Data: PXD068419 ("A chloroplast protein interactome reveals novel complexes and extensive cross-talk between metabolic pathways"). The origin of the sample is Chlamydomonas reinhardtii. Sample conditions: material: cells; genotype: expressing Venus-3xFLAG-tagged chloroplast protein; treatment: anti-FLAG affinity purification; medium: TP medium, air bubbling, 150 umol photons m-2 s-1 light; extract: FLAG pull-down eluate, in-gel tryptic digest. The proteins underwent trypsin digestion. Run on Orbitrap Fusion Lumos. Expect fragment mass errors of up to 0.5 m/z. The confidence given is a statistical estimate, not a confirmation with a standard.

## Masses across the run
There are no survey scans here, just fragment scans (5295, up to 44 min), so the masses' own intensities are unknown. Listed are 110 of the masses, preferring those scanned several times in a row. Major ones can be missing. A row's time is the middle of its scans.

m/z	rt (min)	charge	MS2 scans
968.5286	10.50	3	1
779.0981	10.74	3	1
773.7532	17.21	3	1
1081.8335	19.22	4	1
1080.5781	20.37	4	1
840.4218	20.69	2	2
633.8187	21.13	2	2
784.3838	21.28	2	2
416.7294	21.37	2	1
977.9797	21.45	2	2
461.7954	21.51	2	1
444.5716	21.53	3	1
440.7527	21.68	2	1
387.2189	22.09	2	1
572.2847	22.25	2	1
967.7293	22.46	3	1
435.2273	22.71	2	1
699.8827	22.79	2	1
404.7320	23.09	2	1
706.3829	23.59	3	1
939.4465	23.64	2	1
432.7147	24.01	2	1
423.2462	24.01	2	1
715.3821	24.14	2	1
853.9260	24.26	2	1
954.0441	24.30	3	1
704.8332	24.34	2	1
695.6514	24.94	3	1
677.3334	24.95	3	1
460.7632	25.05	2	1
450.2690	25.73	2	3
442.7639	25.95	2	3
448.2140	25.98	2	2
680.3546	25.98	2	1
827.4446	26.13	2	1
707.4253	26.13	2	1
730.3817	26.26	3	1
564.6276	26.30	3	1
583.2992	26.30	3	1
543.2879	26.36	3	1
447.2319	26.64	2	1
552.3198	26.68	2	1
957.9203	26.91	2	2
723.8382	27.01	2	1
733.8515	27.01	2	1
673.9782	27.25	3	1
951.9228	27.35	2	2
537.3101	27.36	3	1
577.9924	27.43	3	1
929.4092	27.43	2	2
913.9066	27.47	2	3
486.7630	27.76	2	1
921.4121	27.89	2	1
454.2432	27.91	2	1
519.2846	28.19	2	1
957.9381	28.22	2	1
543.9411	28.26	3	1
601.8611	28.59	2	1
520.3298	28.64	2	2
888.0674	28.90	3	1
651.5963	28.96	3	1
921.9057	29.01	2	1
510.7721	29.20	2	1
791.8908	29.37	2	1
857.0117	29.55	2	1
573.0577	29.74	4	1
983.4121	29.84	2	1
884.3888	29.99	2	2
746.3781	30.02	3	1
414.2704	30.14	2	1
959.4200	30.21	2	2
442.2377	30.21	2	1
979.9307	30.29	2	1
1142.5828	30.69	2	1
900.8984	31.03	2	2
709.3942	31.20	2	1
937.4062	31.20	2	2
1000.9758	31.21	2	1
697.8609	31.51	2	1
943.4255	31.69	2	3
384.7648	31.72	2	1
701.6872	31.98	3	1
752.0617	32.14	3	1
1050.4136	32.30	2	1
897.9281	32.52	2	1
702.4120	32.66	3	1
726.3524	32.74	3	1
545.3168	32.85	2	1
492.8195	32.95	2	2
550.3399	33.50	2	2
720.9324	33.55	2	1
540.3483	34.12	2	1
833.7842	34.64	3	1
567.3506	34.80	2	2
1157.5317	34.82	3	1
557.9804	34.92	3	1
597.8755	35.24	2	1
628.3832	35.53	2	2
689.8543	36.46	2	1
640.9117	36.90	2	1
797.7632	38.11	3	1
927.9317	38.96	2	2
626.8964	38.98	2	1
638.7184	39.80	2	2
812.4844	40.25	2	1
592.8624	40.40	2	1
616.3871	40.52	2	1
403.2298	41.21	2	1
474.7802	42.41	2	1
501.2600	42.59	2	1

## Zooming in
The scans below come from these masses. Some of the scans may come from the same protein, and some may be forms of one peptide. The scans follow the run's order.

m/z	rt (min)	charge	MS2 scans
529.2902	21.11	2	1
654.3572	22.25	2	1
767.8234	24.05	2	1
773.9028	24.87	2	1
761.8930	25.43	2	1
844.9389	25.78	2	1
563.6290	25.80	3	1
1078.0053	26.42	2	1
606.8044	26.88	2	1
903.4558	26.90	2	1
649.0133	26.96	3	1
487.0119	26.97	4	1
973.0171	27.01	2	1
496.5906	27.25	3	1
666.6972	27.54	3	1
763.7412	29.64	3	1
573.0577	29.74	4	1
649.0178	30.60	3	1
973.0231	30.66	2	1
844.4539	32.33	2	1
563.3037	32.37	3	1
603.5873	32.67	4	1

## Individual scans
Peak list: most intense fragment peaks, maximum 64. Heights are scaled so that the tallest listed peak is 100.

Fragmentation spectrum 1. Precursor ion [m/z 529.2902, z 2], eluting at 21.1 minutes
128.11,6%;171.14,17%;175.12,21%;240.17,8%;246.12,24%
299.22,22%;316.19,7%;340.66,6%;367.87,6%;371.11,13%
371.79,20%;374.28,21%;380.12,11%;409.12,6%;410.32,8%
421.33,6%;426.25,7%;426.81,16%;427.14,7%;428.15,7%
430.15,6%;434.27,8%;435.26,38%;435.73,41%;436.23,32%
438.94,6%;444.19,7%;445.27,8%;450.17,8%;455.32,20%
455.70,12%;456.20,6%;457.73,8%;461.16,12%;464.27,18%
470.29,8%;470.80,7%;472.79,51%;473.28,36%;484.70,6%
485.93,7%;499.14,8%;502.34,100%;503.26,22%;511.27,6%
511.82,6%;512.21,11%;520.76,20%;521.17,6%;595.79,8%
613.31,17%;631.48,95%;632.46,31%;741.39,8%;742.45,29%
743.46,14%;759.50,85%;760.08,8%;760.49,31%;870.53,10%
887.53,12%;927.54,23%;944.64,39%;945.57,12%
Shortlist:
  LGQQEGAKAR: 99%
Source protein: Uncharacterized protein (CHLRE_03g167400v5, A0A2K3DWT8)
Fragment ions: 502.34 = y5; 631.48 = y6; 759.50 = y7; 472.79 = y9²⁺; 944.64 = y9; 632.46 = y6+i; 742.45 = y7-NH3; 246.12 = y2; 927.54 = y9-NH3; 299.22 = b3; 503.26 = y5+i; 374.28 = y3; 175.12 = y1; 171.14 = b2; 613.31 = b6; 743.46 = y7-NH3+i; 887.53 = y8; 945.57 = y9+i; 870.53 = y8-NH3; 741.39 = y7-H2O; 445.27 = y4; 410.32 = b4-NH3; 444.19 = y8²⁺; 427.14 = b4; 316.19 = y6²⁺; 409.12 = b4-H2O

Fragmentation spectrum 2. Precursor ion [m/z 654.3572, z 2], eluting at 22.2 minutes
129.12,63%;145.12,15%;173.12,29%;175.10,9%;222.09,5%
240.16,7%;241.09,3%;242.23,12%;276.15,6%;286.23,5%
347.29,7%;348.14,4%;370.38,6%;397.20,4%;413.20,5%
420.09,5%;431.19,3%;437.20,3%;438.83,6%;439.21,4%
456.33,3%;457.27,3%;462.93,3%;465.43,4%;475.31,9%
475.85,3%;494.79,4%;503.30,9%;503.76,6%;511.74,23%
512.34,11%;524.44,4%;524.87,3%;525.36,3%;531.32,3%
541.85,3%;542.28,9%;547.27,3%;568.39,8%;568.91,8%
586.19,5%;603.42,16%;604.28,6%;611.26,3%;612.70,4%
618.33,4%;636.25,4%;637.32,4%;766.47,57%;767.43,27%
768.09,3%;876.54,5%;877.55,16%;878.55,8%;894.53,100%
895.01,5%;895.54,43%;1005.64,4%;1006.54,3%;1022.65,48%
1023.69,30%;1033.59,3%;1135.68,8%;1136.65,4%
Shortlist:
  TAIKQYQQATR: 99%
Source protein: Geranylgeranyl diphosphate reductase, chloroplastic (CHLRE_01g050950v5, A8HNE8)
Fragment ions: 894.53 = y7; 766.47 = y6; 1022.65 = y8; 1023.69 = y8+i; 173.12 = b2; 767.43 = y6+i; 511.74 = y8²⁺; 603.42 = y5; 877.55 = y7-NH3; 145.12 = a2; 475.31 = y4; 175.10 = y1; 542.28 = b5; 878.55 = y7-NH3+i; 1135.68 = y9; 568.39 = y9²⁺; 347.29 = y3; 276.15 = y2; 604.28 = y5+i; 876.54 = y7-H2O; 286.23 = b3; 397.20 = b4-NH3; 1136.65 = y9+i; 1005.64 = y8-NH3; 524.44 = b5-H2O; 457.27 = y4-H2O; 1006.54 = y8-NH3+i

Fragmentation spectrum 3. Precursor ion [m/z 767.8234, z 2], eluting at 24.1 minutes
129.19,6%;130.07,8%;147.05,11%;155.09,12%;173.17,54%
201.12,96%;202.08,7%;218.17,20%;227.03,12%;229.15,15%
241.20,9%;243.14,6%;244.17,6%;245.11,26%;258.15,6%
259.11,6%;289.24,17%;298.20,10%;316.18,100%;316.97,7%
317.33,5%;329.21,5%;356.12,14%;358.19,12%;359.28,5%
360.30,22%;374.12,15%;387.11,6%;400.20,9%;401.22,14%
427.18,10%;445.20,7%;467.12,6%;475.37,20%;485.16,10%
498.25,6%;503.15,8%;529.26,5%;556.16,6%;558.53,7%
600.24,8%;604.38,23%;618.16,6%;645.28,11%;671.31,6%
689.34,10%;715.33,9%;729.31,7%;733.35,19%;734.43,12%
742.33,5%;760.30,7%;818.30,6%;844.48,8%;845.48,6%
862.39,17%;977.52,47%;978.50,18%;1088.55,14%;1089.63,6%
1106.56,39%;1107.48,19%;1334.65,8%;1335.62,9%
Shortlist:
  AEDLEDEEEDAAAK: 99%
Source protein: Uncharacterized protein (CHLRE_03g167400v5, A0A2K3DWT8)
Fragment ions: 316.18 = b3; 201.12 = b2; 173.17 = a2; 977.52 = y9; 1106.56 = y10; 604.38 = y6; 360.30 = y4; 218.17 = y2; 475.37 = y5; 1107.48 = y10+i; 733.35 = y7; 978.50 = y9+i; 862.39 = y8; 289.24 = y3; 401.22 = a4; 1088.55 = y10-H2O; 358.19 = y7-H2O²⁺; 734.43 = y7+i; 147.05 = y1; 645.28 = a6; 298.20 = b3-H2O; 715.33 = y7-H2O; 844.48 = y8-H2O; 1334.65 = y12; 130.07 = y1-NH3; 1089.63 = y10-H2O+i; 129.19 = y1-H2O

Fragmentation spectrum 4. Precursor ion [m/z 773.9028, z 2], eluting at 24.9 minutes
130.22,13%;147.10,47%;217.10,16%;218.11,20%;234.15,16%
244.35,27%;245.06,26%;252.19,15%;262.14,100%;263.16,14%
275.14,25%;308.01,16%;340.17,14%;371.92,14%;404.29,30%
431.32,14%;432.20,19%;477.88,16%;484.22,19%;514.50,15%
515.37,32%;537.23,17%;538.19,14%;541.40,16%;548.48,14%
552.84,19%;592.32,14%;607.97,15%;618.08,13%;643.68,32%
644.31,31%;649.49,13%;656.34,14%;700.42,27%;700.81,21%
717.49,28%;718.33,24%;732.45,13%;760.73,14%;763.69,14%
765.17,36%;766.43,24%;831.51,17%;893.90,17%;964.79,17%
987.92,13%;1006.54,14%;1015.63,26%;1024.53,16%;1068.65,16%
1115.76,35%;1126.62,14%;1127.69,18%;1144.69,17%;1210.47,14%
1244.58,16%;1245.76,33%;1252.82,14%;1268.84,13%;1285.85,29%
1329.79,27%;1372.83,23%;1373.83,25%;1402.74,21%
Shortlist:
  FNVAERLGQQEGAK: 99%
Source protein: Uncharacterized protein (CHLRE_03g167400v5, A0A2K3DWT8)
Fragment ions: 262.14 = b2; 147.10 = y1; 765.17 = precursor-H2O²⁺; 1115.76 = y10; 643.68 = y12²⁺; 515.37 = y5-NH3; 404.29 = y4; 1285.85 = y12; 717.49 = b6 or y7; 1329.79 = b12; 244.35 = b2-H2O; 1015.63 = b9; 245.06 = b2-NH3; 275.14 = y3; 218.11 = y2; 432.20 = b4; 234.15 = a2; 1126.62 = b10-NH3; 130.22 = y1-NH3

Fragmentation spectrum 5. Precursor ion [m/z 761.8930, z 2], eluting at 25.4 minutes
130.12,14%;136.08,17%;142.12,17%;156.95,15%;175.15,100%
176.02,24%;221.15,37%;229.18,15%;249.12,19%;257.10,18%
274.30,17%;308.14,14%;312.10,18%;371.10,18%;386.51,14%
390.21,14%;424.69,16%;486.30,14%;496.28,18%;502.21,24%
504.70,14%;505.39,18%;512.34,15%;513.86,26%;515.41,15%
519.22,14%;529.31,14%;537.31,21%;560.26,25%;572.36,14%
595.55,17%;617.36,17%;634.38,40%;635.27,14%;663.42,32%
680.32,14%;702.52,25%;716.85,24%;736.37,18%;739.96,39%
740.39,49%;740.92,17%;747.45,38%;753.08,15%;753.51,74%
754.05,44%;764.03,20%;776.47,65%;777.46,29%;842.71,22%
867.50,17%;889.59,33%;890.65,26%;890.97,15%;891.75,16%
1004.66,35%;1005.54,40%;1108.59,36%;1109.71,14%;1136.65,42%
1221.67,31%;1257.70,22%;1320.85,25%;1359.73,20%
Shortlist:
  FTNRDITC(+57.02)QIVR: 99%
Source protein: Large ribosomal subunit protein uL18 C-terminal eukaryotes domain-containing protein (CHLRE_14g621450v5, A8HP55)
Fragment ions: 175.15 = y1; 776.47 = y6; 1136.65 = b9; 634.38 = b5; 747.45 = b6; 221.15 = a2; 1004.66 = y8; 889.59 = y7; 777.46 = y6+i; 502.21 = b4-NH3; 1257.70 = y10-NH3; 249.12 = b2; 617.36 = b5-NH3; 274.30 = y2; 753.08 = precursor-H2O²⁺; 515.41 = y4; 519.22 = b4; 635.27 = b5+i

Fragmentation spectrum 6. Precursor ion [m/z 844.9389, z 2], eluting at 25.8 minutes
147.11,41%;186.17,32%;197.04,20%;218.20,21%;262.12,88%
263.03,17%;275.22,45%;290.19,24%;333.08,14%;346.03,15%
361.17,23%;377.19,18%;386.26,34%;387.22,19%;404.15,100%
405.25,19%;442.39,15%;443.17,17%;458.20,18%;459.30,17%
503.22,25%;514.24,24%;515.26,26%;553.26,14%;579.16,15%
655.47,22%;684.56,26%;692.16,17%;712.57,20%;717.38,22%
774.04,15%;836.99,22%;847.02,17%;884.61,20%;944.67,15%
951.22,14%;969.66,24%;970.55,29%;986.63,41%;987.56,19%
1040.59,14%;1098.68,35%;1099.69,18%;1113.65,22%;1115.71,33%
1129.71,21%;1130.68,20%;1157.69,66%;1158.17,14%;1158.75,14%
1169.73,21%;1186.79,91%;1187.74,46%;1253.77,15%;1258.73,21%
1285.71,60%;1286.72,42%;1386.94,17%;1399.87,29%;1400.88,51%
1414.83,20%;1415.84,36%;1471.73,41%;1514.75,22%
Relative to scan 4, the neutral mass is about 142.07 Da heavier. The peaks in common include scan 4's y1, y2, y3, y10 and y12. Shifted by that mass: scan 4's b9 to 1157.69 (b11 here), b12 to 1471.73 (b14 here).
Shortlist:
  AAFNVAERLGQQEGAK: 99%
Source protein: Uncharacterized protein (CHLRE_03g167400v5, A0A2K3DWT8)
Fragment ions: 404.15 = b4 or y4; 1186.79 = y11; 262.12 = a3; 1157.69 = b11; 1285.71 = y12; 1187.74 = y11+i; 275.22 = y3; 1286.72 = y12+i; 986.63 = y9; 1471.73 = b14; 147.11 = y1; 386.26 = b4-H2O; 1115.71 = y10; 1399.87 = y13; 515.26 = y5-NH3; 503.22 = b5; 290.19 = b3; 514.24 = y5-H2O; 717.38 = y7; 218.20 = y2; 1414.83 = b13; 987.56 = y9+i; 774.04 = y14²⁺

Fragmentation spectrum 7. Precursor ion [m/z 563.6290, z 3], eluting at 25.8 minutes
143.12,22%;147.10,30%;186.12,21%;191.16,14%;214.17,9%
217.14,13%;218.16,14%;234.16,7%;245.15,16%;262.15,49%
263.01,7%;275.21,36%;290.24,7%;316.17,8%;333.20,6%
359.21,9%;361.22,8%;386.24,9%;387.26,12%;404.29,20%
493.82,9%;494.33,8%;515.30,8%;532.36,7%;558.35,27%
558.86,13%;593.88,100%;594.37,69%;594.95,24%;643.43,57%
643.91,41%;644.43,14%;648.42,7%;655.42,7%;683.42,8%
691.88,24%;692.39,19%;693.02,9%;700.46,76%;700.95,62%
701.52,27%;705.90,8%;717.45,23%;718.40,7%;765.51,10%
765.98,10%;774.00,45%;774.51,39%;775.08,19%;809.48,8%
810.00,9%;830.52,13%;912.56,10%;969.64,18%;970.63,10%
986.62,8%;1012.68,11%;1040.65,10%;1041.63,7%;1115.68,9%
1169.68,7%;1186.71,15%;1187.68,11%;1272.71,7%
The same neutral mass as scan 6, in a different charge state and at about the same time. The peaks in common include scan 6's y1, y2, y3, y7, y9, y10, y11 and y14²⁺.
Shortlist:
  AAFNVAERLGQQEGAK: 99%
Source protein: Uncharacterized protein (CHLRE_03g167400v5, A0A2K3DWT8)
Fragment ions: 593.88 = y11²⁺; 700.46 = y13²⁺; 643.43 = y12²⁺ or b12²⁺; 262.15 = a3; 774.00 = y14²⁺; 275.21 = y3; 147.10 = y1; 558.35 = y10²⁺; 717.45 = y7; 143.12 = b2; 404.29 = y4 or b4; 1186.71 = y11; 218.16 = y2; 830.52 = y8; 387.26 = b4-NH3 or y4-NH3; 1187.68 = y11+i; 493.82 = y9²⁺; 359.21 = y7²⁺; 386.24 = b4-H2O or y4-H2O; 1115.68 = y10; 515.30 = b10²⁺ or y5-NH3; 809.48 = y15²⁺; 986.62 = y9; 290.24 = b3; 532.36 = y5; 718.40 = y7+i; 1169.68 = y11-NH3

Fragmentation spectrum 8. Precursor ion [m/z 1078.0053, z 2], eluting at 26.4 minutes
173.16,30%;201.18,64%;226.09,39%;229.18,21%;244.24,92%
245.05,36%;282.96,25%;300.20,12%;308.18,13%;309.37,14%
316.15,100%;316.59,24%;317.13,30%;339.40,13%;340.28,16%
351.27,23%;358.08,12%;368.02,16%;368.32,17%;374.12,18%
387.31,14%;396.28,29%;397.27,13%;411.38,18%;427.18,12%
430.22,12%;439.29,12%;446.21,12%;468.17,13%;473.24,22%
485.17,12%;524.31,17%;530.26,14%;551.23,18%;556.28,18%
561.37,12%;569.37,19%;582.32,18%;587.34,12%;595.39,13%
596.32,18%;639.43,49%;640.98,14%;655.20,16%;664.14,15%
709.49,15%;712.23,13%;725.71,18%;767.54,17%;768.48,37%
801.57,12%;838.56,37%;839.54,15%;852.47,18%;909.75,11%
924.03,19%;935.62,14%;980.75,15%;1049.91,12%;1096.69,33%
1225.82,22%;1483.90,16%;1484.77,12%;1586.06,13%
Relative to scan 3, the neutral mass is about 620.36 Da heavier. Shared peaks include that scan's b2 and b3. Moved by the same mass: that scan's y1 to 767.54 (y7 here), y2 to 838.56 (y8 here), y4 to 980.75 (y10 here).
Shortlist:
  AEDLEDEEEDAAAKGPQLPK: 99%
Source protein: Uncharacterized protein (CHLRE_03g167400v5, A0A2K3DWT8)
Fragment ions: 316.15 = b3; 244.24 = y2; 201.18 = b2; 639.43 = y6; 226.09 = y2-H2O; 838.56 = y8; 173.16 = a2; 582.32 = y5; 767.54 = y7; 655.20 = b6-H2O; 340.28 = y3-NH3; 980.75 = y10; 839.54 = y8+i; 530.26 = a5

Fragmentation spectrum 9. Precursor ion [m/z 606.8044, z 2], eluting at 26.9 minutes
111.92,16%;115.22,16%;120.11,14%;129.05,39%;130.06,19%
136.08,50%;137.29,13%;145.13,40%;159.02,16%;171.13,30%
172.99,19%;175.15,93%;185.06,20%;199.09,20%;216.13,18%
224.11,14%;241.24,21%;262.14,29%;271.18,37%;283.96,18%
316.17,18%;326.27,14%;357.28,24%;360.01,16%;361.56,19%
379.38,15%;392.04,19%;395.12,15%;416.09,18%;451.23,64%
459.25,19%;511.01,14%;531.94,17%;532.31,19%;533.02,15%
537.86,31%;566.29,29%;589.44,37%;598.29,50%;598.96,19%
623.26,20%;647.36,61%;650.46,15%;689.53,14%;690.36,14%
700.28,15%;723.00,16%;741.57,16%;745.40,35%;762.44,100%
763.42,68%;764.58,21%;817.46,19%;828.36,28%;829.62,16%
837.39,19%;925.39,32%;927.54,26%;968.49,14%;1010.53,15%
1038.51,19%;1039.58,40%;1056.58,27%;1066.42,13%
Shortlist:
  REVFDDYLR: 99%
Source protein: Geranylgeranyl diphosphate reductase, chloroplastic (CHLRE_01g050950v5, A8HNE8)
Fragment ions: 762.44 = b6; 175.15 = y1; 451.23 = y3; 647.36 = b5; 598.29 = precursor-H2O²⁺; 136.08 = Imm-Y; 129.05 = a1; 925.39 = b7; 566.29 = y4; 828.36 = y6; 1056.58 = y8; 927.54 = y7; 357.28 = a3; 532.31 = b4; 1038.51 = b8; 283.96 = y4²⁺; 120.11 = Imm-F

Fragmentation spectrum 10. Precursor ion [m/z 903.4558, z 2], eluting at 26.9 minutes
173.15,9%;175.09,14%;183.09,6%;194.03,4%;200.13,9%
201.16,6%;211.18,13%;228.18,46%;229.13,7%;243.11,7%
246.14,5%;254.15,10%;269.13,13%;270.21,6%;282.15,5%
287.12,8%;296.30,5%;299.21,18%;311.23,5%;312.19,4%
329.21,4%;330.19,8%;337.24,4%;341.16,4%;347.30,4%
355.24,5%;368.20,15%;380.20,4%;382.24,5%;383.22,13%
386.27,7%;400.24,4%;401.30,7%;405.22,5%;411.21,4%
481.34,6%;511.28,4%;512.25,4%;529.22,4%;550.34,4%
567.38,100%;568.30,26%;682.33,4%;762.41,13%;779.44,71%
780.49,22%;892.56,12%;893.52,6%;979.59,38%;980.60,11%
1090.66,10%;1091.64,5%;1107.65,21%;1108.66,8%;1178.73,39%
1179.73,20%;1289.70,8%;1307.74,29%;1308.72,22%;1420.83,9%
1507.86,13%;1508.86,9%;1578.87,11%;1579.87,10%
Shortlist:
  VQASIEAQSLPDGYTAR: 99%
Source protein: Uncharacterized protein (CHLRE_03g167400v5, A0A2K3DWT8)
Fragment ions: 567.38 = y5; 779.44 = y7; 228.18 = b2; 1178.73 = y11; 979.59 = y9; 1307.74 = y12; 568.30 = y5+i; 780.49 = y7+i; 1308.72 = y12+i; 1107.65 = y10; 1179.73 = y11+i; 299.21 = b3; 368.20 = b4-H2O; 175.09 = y1; 762.41 = y7-NH3; 1507.86 = y14; 211.18 = b2-NH3; 892.56 = y8; 980.60 = y9+i; 1578.87 = y15; 1579.87 = y15+i; 1090.66 = y10-NH3; 200.13 = a2; 1508.86 = y14+i; 1420.83 = y13; 1289.70 = y12-H2O; 1108.66 = y10+i; 330.19 = y3-NH3; 386.27 = b4; 893.52 = y8+i; 481.34 = b5-H2O; 1091.64 = y10-NH3+i; 246.14 = y2; 282.15 = b3-NH3; 347.30 = y3; 682.33 = y6; 329.21 = y3-H2O; 550.34 = y5-NH3

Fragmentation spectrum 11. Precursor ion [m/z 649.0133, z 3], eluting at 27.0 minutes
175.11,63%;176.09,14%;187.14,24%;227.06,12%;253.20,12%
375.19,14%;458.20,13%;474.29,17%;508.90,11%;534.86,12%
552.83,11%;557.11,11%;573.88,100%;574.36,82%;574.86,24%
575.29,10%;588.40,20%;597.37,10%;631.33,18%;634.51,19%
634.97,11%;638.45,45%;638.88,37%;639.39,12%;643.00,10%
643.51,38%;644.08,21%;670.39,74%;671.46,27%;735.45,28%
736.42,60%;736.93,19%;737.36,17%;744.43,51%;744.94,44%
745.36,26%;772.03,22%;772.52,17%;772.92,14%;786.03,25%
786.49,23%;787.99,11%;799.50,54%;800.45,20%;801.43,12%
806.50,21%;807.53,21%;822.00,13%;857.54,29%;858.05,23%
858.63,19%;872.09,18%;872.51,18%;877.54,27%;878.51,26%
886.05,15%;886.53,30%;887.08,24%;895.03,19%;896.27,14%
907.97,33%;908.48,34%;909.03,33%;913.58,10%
Shortlist:
  ITSRPDELRAAFNVAER: 99%
Source protein: Uncharacterized protein (CHLRE_03g167400v5, A0A2K3DWT8)
Fragment ions: 573.88 = y10²⁺; 670.39 = b6; 175.11 = y1; 736.42 = b13²⁺; 799.50 = b7; 744.43 = y13²⁺; 638.45 = y11²⁺; 735.45 = y6; 671.46 = b6+i; 877.54 = y8; 786.03 = b14²⁺; 806.50 = y7; 588.40 = y5; 800.45 = b7+i; 474.29 = y4; 886.05 = b16²⁺; 375.19 = y3; 534.86 = b9²⁺

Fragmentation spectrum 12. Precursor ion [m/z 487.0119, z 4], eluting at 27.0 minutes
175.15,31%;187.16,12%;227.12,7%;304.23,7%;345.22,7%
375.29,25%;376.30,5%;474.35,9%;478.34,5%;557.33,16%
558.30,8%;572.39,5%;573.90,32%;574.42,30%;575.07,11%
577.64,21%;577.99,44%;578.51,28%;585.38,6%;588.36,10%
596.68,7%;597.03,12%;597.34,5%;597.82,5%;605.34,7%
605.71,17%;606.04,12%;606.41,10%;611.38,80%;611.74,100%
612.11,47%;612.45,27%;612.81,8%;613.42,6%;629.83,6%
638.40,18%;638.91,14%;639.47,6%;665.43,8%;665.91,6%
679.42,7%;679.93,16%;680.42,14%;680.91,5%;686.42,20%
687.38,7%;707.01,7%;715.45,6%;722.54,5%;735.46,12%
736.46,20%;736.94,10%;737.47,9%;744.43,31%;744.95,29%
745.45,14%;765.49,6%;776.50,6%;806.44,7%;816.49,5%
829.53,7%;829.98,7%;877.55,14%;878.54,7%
Same neutral mass as scan 11, at another charge and at about the same time. Recurring here: scan 11's y4, y5, y6, y7, y8, y10²⁺, y11²⁺ and y13²⁺.
Shortlist:
  ITSRPDELRAAFNVAER: 99%
Source protein: Uncharacterized protein (CHLRE_03g167400v5, A0A2K3DWT8)
Fragment ions: 611.74 = y16³⁺; 577.99 = y15³⁺; 573.90 = y10²⁺; 175.15 = y1; 744.43 = y13²⁺; 375.29 = y3; 736.46 = b13²⁺; 638.40 = y11²⁺; 877.55 = y8; 735.46 = y6; 597.03 = b11-H2O²⁺; 606.04 = b11²⁺; 187.16 = a2; 588.36 = y5; 474.35 = y4; 304.23 = y2; 806.44 = y7; 878.54 = y8+i; 679.42 = b12²⁺; 376.30 = y3+i

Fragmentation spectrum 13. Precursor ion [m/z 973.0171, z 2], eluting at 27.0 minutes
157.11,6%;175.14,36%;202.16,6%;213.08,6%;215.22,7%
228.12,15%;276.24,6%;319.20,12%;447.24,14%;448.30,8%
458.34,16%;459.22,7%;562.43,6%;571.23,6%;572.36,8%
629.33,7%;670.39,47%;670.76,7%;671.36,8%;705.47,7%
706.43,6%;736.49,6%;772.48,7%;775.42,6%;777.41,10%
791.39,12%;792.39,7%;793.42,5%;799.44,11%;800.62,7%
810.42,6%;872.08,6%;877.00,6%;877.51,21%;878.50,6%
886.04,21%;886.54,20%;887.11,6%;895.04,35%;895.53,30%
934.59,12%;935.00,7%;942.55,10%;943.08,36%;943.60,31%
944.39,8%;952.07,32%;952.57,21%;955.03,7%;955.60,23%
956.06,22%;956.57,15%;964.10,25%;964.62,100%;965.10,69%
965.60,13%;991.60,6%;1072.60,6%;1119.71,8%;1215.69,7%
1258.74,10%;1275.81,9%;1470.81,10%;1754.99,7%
The same neutral mass as scan 11, in a different charge state and at about the same time. Recurring here: that scan's b6, b7, b16²⁺, y1 and y8.
Shortlist:
  ITSRPDELRAAFNVAER: 90%
Source protein: Uncharacterized protein (CHLRE_03g167400v5, A0A2K3DWT8)
Fragment ions: 670.39 = b6; 175.14 = y1; 895.53 = b8-NH3; 964.10 = precursor-H2O²⁺; 886.04 = b16²⁺; 877.51 = y8; 458.34 = b4; 799.44 = b7; 1470.81 = y13-NH3; 1258.74 = y11-NH3; 1275.81 = y11; 800.62 = b7+i; 215.22 = b2; 459.22 = b4+i; 878.50 = y8+i; 157.11 = y1-H2O; 571.23 = y5-NH3

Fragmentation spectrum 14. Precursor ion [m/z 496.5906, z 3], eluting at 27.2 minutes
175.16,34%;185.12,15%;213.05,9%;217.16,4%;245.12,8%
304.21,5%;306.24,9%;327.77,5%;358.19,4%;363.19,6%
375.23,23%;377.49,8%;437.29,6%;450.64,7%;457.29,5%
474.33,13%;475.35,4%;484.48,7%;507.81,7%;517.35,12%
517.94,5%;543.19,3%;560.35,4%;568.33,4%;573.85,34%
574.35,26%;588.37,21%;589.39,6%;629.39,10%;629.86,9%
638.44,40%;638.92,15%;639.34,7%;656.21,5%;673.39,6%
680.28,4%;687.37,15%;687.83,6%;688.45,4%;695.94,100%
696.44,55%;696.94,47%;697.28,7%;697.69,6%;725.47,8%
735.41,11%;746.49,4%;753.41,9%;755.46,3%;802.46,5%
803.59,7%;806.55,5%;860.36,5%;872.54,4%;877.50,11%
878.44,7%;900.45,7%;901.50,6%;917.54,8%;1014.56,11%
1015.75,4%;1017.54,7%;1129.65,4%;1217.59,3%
Compared with scan 11, this peptide measures about 457.27 Da lighter. The peaks in common include that scan's y3, y4, y5, y6, y7, y8, y10²⁺ and y11²⁺. Moved by the same mass, divided by the ion's charge: that scan's b6 to 213.05 (b2 here), b9²⁺ to 306.24 (b5²⁺ here), b13²⁺ to 507.81 (b9²⁺ here).
Shortlist:
  PDELRAAFNVAER: 99%
Source protein: Uncharacterized protein (CHLRE_03g167400v5, A0A2K3DWT8)
Fragment ions: 695.94 = y12²⁺; 638.44 = y11²⁺; 573.85 = y10²⁺; 175.16 = y1; 375.23 = y3; 588.37 = y5; 185.12 = a2; 474.33 = y4; 517.35 = y9²⁺; 877.50 = y8; 1014.56 = b9; 735.41 = y6; 629.39 = y11-H2O²⁺; 213.05 = b2; 753.41 = b7; 306.24 = b5²⁺; 377.49 = b7²⁺; 507.81 = b9²⁺; 878.44 = y8+i; 900.45 = b8; 437.29 = b4-H2O; 589.39 = y5+i; 806.55 = y7; 457.29 = y4-NH3; 304.21 = y2; 1129.65 = y10-NH3; 358.19 = y3-NH3; 1015.75 = b9+i; 475.35 = y4+i

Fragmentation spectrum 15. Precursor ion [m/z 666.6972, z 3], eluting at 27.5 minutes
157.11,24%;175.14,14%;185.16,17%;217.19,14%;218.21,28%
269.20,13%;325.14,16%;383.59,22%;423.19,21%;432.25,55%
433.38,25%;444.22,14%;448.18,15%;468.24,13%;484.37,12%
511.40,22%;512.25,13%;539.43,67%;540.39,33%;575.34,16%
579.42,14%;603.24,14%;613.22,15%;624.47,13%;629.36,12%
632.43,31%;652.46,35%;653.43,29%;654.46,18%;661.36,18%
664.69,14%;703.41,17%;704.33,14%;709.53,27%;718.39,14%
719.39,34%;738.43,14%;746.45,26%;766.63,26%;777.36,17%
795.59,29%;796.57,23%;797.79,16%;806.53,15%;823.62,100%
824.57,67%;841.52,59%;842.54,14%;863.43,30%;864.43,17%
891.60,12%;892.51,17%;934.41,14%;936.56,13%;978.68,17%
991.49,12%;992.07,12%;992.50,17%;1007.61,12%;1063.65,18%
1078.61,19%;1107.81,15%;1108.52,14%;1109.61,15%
Shortlist:
  LRVAVIGGGPSGAC(+57.02)AAETLAK: 99%
Source protein: Geranylgeranyl diphosphate reductase, chloroplastic (CHLRE_01g050950v5, A8HNE8)
Fragment ions: 823.62 = b9; 539.43 = b5; 824.57 = b9+i; 432.25 = y4; 652.46 = b6; 719.39 = b16²⁺; 632.43 = y6; 863.43 = y8; 795.59 = a9; 218.21 = y2; 709.53 = b7; 766.63 = b8; 511.40 = a5; 1078.61 = y11; 864.43 = y8+i; 703.41 = y7; 185.16 = b3²⁺; 806.53 = b9-NH3 or y18-H2O²⁺; 624.47 = a6; 1007.61 = b11; 629.36 = y20³⁺; 991.49 = y10

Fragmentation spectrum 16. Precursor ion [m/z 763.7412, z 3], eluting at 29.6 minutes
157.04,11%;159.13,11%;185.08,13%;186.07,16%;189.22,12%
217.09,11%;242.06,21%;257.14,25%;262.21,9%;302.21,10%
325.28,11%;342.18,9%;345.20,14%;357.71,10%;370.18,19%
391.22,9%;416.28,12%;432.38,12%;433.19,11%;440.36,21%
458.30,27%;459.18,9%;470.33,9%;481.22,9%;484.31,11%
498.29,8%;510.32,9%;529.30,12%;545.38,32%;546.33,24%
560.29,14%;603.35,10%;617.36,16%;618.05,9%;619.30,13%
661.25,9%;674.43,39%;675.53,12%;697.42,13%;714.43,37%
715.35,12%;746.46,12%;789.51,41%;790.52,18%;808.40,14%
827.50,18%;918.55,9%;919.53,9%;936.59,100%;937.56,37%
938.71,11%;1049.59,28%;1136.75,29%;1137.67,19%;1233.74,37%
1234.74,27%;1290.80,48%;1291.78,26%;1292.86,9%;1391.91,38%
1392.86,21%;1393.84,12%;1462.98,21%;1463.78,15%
Shortlist:
  SEKIAGQLATGPSIFDELREK: 99%
Source protein: Uncharacterized protein (CHLRE_03g167400v5, A0A2K3DWT8)
Fragment ions: 936.59 = y7; 1290.80 = y11; 789.51 = y6; 674.43 = y5; 1391.91 = y12; 937.56 = y7+i; 1233.74 = y10; 714.43 = b7; 545.38 = y4; 1136.75 = y9; 1049.59 = y8; 458.30 = b4; 1234.74 = y10+i; 1291.78 = y11+i; 1462.98 = y13; 1392.86 = y12+i; 440.36 = b4-H2O; 1137.67 = y9+i; 790.52 = y6+i; 827.50 = b8; 617.36 = y10²⁺; 1463.78 = y13+i; 345.20 = b3; 808.40 = b16²⁺; 697.42 = b7-NH3; 675.53 = y5+i; 189.22 = a2; 715.35 = b7+i; 432.38 = y3; 217.09 = b2; 357.71 = b7²⁺; 459.18 = b4+i; 919.53 = y7-NH3; 918.55 = y7-H2O

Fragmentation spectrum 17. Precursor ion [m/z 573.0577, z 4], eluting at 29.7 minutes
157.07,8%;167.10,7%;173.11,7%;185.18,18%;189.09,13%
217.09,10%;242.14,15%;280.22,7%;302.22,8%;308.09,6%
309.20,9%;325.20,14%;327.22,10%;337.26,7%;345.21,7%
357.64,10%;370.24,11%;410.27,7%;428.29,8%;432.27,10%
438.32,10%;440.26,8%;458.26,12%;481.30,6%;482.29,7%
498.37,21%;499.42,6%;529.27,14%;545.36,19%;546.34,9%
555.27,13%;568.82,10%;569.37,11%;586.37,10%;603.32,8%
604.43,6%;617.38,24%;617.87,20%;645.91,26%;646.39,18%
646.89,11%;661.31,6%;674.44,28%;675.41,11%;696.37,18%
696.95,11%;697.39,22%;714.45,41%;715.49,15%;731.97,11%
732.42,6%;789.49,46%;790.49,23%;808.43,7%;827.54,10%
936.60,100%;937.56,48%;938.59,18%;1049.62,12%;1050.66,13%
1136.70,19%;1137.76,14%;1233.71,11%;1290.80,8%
The same neutral mass as scan 16, in a different charge state and at about the same time. Recurring here: scan 16's y5, y6, y7, y8, y9, y10, y10²⁺ and y11.
Shortlist:
  SEKIAGQLATGPSIFDELREK: 99%
Source protein: Uncharacterized protein (CHLRE_03g167400v5, A0A2K3DWT8)
Fragment ions: 936.60 = y7; 937.56 = y7+i; 789.49 = y6; 714.45 = b7; 674.44 = y5; 645.91 = y11²⁺; 617.38 = y10²⁺; 790.49 = y6+i; 697.39 = b7-NH3; 545.36 = y4; 1136.70 = y9; 696.37 = y12²⁺ or b7-H2O; 715.49 = b7+i; 1137.76 = y9+i; 529.27 = b5 or b11²⁺; 189.09 = a2; 458.26 = b4; 1049.62 = y8; 675.41 = y5+i; 1233.71 = y10; 731.97 = y13²⁺; 827.54 = b8; 327.22 = b3-H2O; 432.27 = y3; 586.37 = b6; 217.09 = b2; 1290.80 = y11; 440.26 = b4-H2O; 173.11 = b3²⁺; 345.21 = b3; 808.43 = b16²⁺

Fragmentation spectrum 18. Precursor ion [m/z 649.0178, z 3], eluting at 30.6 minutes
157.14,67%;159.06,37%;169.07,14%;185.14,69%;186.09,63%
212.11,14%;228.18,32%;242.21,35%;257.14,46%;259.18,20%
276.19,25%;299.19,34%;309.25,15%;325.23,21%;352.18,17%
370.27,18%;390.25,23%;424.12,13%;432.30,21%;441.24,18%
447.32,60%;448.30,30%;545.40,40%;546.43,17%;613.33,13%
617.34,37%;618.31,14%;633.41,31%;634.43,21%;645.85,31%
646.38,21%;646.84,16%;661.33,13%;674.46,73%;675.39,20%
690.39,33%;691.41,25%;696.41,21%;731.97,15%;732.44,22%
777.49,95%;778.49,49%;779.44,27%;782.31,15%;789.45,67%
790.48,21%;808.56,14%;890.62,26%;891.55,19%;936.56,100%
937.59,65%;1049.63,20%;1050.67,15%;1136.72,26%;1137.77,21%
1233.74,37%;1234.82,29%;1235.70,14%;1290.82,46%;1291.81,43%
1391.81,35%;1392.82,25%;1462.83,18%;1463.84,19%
Compared with scan 17, the neutral mass is about 344.17 Da lighter. Recurring here: that scan's y7, y8, y9, y10, y10²⁺, y11, y11²⁺ and y13²⁺. Moved by the same mass: that scan's b6 to 242.21 (b3 here), b7 to 370.27 (b4 here).
Shortlist:
  IAGQLATGPSIFDELREK: 99%
Source protein: Uncharacterized protein (CHLRE_03g167400v5, A0A2K3DWT8)
Fragment ions: 936.56 = y7; 674.46 = y5; 185.14 = b2; 789.45 = y6; 157.14 = a2; 937.59 = y7+i; 1290.82 = y11; 1291.81 = y11+i; 545.40 = y4; 617.34 = y10²⁺; 1233.74 = y10; 242.21 = b3; 1391.81 = y12; 645.85 = y11²⁺; 1234.82 = y10+i; 1136.72 = y9; 1392.82 = y12+i; 276.19 = y2; 1137.77 = y9+i; 432.30 = y3; 790.48 = y6+i; 696.41 = y12²⁺; 259.18 = y2-NH3; 1049.63 = y8; 675.39 = y5+i; 1463.84 = y13+i; 1462.83 = y13; 370.27 = b4; 546.43 = y4+i; 352.18 = b4-H2O; 731.97 = y13²⁺; 1050.67 = y8+i

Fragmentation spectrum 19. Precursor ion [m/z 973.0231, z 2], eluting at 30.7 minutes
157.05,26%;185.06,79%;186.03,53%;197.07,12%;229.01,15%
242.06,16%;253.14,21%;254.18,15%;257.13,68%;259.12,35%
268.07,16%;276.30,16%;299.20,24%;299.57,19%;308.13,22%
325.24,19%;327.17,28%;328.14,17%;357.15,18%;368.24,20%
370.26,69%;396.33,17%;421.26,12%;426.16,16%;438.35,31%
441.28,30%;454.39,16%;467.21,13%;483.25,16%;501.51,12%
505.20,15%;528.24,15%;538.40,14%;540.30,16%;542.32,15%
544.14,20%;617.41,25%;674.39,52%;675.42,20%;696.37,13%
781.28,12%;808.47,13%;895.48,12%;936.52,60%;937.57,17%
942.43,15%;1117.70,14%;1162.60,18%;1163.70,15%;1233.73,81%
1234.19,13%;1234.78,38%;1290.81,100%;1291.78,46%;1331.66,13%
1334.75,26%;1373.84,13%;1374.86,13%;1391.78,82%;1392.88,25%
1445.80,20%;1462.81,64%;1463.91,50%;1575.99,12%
Same neutral mass as scan 18, at another charge and at about the same time. Recurring here: that scan's y5, y7, y10, y10²⁺, y11, y12, y12²⁺ and y13.
Shortlist:
  IAGQLATGPSIFDELREK: 99%
Source protein: Uncharacterized protein (CHLRE_03g167400v5, A0A2K3DWT8)
Fragment ions: 1290.81 = y11; 1391.78 = y12; 1233.73 = y10; 185.06 = b2; 370.26 = b4; 1462.81 = y13; 936.52 = y7; 674.39 = y5; 1463.91 = y13+i; 1291.78 = y11+i; 157.05 = a2; 617.41 = y10²⁺; 1392.88 = y12+i; 1445.80 = y13-NH3; 675.42 = y5+i; 937.57 = y7+i; 483.25 = b5; 242.06 = b3; 276.30 = y2; 1373.84 = y12-H2O; 1374.86 = y12-H2O+i; 696.37 = y12²⁺; 1575.99 = y14

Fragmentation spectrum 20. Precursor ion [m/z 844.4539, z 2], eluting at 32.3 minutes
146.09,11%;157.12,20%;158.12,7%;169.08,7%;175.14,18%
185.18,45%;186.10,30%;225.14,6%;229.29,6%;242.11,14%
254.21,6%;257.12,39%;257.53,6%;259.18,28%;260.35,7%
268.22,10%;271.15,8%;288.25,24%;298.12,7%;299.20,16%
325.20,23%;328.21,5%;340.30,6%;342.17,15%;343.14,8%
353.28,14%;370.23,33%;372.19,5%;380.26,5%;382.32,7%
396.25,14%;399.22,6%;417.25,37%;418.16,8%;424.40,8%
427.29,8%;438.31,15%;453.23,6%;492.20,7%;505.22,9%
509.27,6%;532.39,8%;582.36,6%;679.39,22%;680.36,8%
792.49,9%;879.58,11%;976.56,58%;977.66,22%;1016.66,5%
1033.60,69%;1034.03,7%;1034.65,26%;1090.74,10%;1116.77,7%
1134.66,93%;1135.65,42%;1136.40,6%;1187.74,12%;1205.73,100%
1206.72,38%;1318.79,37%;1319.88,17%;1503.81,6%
Relative to scan 18, the neutral mass is about 257.14 Da lighter. Recurring here: scan 18's b2, b3 and b4. Moved by the same mass: that scan's y3 to 175.14 (y1 here), y4 to 288.25 (y2 here), y5 to 417.25 (y3 here), y6 to 532.39 (y4 here), y7 to 679.39 (y5 here).
Shortlist:
  IAGQLATGPSIFDELR: 99%
Source protein: Uncharacterized protein (CHLRE_03g167400v5, A0A2K3DWT8)
Fragment ions: 1205.73 = y11; 1134.66 = y10; 1033.60 = y9; 976.56 = y8; 185.18 = b2; 1135.65 = y10+i; 1206.72 = y11+i; 1318.79 = y12; 417.25 = y3; 370.23 = b4; 288.25 = y2; 977.66 = y8+i; 679.39 = y5; 157.12 = y1-H2O or a2; 175.14 = y1; 1319.88 = y12+i; 342.17 = a4; 242.11 = b3; 353.28 = b4-NH3; 1187.74 = y11-H2O; 879.58 = y7; 792.49 = y6; 418.16 = y3+i; 271.15 = y2-NH3; 532.39 = y4; 680.36 = y5+i; 1503.81 = y14; 399.22 = y3-H2O; 225.14 = b3-NH3; 1016.66 = y9-NH3

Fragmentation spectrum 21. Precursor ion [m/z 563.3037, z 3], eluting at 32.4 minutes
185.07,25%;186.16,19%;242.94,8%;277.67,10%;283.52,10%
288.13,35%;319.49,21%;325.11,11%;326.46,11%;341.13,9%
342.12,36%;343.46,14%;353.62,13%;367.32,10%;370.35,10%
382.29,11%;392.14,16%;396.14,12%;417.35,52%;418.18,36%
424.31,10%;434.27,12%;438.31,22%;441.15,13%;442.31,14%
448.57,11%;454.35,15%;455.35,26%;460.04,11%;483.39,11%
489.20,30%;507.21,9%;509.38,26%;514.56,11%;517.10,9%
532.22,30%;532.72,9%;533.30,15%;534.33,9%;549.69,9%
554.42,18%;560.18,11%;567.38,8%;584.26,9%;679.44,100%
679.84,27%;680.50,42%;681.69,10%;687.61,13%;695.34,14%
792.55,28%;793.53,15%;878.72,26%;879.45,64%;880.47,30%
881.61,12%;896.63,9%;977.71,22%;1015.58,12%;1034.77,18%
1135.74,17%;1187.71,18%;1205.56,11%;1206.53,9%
The same neutral mass as scan 20, at another charge and at about the same time. Recurring here: that scan's b4, y2, y3, y4, y5, y6, y7 and y11.
Shortlist:
  IAGQLATGPSIFDELR: 99%
Source protein: Uncharacterized protein (CHLRE_03g167400v5, A0A2K3DWT8)
Fragment ions: 679.44 = y5; 879.45 = y7; 417.35 = y3; 288.13 = y2; 489.20 = y8²⁺; 880.47 = y7+i; 532.22 = y4; 792.55 = y6; 185.07 = b2; 554.42 = b6; 793.53 = y6+i; 483.39 = b5; 1205.56 = y11; 370.35 = b4; 896.63 = b10; 1206.53 = y11+i

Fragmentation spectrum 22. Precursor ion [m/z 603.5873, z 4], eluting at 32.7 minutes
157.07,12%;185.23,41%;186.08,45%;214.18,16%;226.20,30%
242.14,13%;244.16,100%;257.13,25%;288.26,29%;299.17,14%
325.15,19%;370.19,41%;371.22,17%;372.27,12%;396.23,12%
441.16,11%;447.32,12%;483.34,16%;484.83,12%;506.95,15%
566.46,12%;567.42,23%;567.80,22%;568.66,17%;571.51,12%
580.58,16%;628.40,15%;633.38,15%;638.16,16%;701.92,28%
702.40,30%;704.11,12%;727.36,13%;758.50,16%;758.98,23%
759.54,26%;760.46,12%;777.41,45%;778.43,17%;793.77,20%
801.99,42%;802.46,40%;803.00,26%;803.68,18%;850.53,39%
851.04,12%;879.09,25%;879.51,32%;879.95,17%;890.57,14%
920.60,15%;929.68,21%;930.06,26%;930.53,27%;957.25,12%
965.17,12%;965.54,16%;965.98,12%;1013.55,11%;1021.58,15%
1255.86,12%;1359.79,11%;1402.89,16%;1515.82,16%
Against scan 19, the neutral mass is about 466.29 Da heavier. The peaks in common include that scan's b2, b3, b4 and b5. Moved by the same mass, divided by the ion's charge: scan 19's y7 to 1402.89 (y12 here), y10²⁺ to 850.53 (y15²⁺ here), y12²⁺ to 929.68 (y17²⁺ here).
Shortlist:
  IAGQLATGPSIFDELREKLGAPK: 99%
Source protein: Uncharacterized protein (CHLRE_03g167400v5, A0A2K3DWT8)
Fragment ions: 244.16 = y2; 801.99 = y14²⁺; 185.23 = b2; 370.19 = b4; 850.53 = y15²⁺; 226.20 = y2-H2O; 701.92 = y12²⁺; 879.09 = y16²⁺; 567.42 = y15³⁺; 929.68 = y17²⁺; 483.34 = b5; 1515.82 = y13; 758.50 = y13²⁺; 214.18 = a3; 1402.89 = y12; 1021.58 = y19²⁺; 628.40 = y11²⁺; 242.14 = b3; 1255.86 = y11; 965.17 = y18²⁺; 157.07 = a2

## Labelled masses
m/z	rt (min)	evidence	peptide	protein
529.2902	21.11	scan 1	LGQQEGAKAR	Uncharacterized protein (A0A2K3DWT8)
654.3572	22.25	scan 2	TAIKQYQQATR	Geranylgeranyl diphosphate reductase, chloroplastic (A8HNE8)
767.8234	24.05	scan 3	AEDLEDEEEDAAAK	Uncharacterized protein (A0A2K3DWT8)
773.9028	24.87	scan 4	FNVAERLGQQEGAK	Uncharacterized protein (A0A2K3DWT8)
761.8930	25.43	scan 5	FTNRDITC(+57.02)QIVR	Large ribosomal subunit protein uL18 C-terminal eukaryotes domain-containing protein (A8HP55)
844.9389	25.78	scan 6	AAFNVAERLGQQEGAK	Uncharacterized protein (A0A2K3DWT8)
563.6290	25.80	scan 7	AAFNVAERLGQQEGAK	Uncharacterized protein (A0A2K3DWT8)
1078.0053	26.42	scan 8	AEDLEDEEEDAAAKGPQLPK	Uncharacterized protein (A0A2K3DWT8)
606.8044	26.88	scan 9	REVFDDYLR	Geranylgeranyl diphosphate reductase, chloroplastic (A8HNE8)
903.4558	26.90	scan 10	VQASIEAQSLPDGYTAR	Uncharacterized protein (A0A2K3DWT8)
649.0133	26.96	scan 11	ITSRPDELRAAFNVAER	Uncharacterized protein (A0A2K3DWT8)
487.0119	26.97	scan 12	ITSRPDELRAAFNVAER	Uncharacterized protein (A0A2K3DWT8)
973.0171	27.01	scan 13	ITSRPDELRAAFNVAER	Uncharacterized protein (A0A2K3DWT8)
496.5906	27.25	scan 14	PDELRAAFNVAER	Uncharacterized protein (A0A2K3DWT8)
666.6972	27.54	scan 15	LRVAVIGGGPSGAC(+57.02)AAETLAK	Geranylgeranyl diphosphate reductase, chloroplastic (A8HNE8)
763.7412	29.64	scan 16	SEKIAGQLATGPSIFDELREK	Uncharacterized protein (A0A2K3DWT8)
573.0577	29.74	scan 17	SEKIAGQLATGPSIFDELREK	Uncharacterized protein (A0A2K3DWT8)
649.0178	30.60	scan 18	IAGQLATGPSIFDELREK	Uncharacterized protein (A0A2K3DWT8)
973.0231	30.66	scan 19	IAGQLATGPSIFDELREK	Uncharacterized protein (A0A2K3DWT8)
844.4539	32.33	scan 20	IAGQLATGPSIFDELR	Uncharacterized protein (A0A2K3DWT8)
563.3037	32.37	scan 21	IAGQLATGPSIFDELR	Uncharacterized protein (A0A2K3DWT8)
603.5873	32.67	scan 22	IAGQLATGPSIFDELREKLGAPK	Uncharacterized protein (A0A2K3DWT8)

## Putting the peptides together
- Scans 1, 3, 4, 6, 7, 8, 10, 11, 12, 13, 14, 16, 17, 18, 19, 20, 21 and 22: 12 peptides of Uncharacterized protein (CHLRE_03g167400v5, A0A2K3DWT8). These scans cover residues 134-159, 189-205, 249-268 and 271-297 of its 317 residues.
- Scans 2, 9 and 15: 3 peptides of Geranylgeranyl diphosphate reductase, chloroplastic (CHLRE_01g050950v5, A8HNE8). These scans cover residues 80-100, 171-179 and 307-317 of its 504 residues.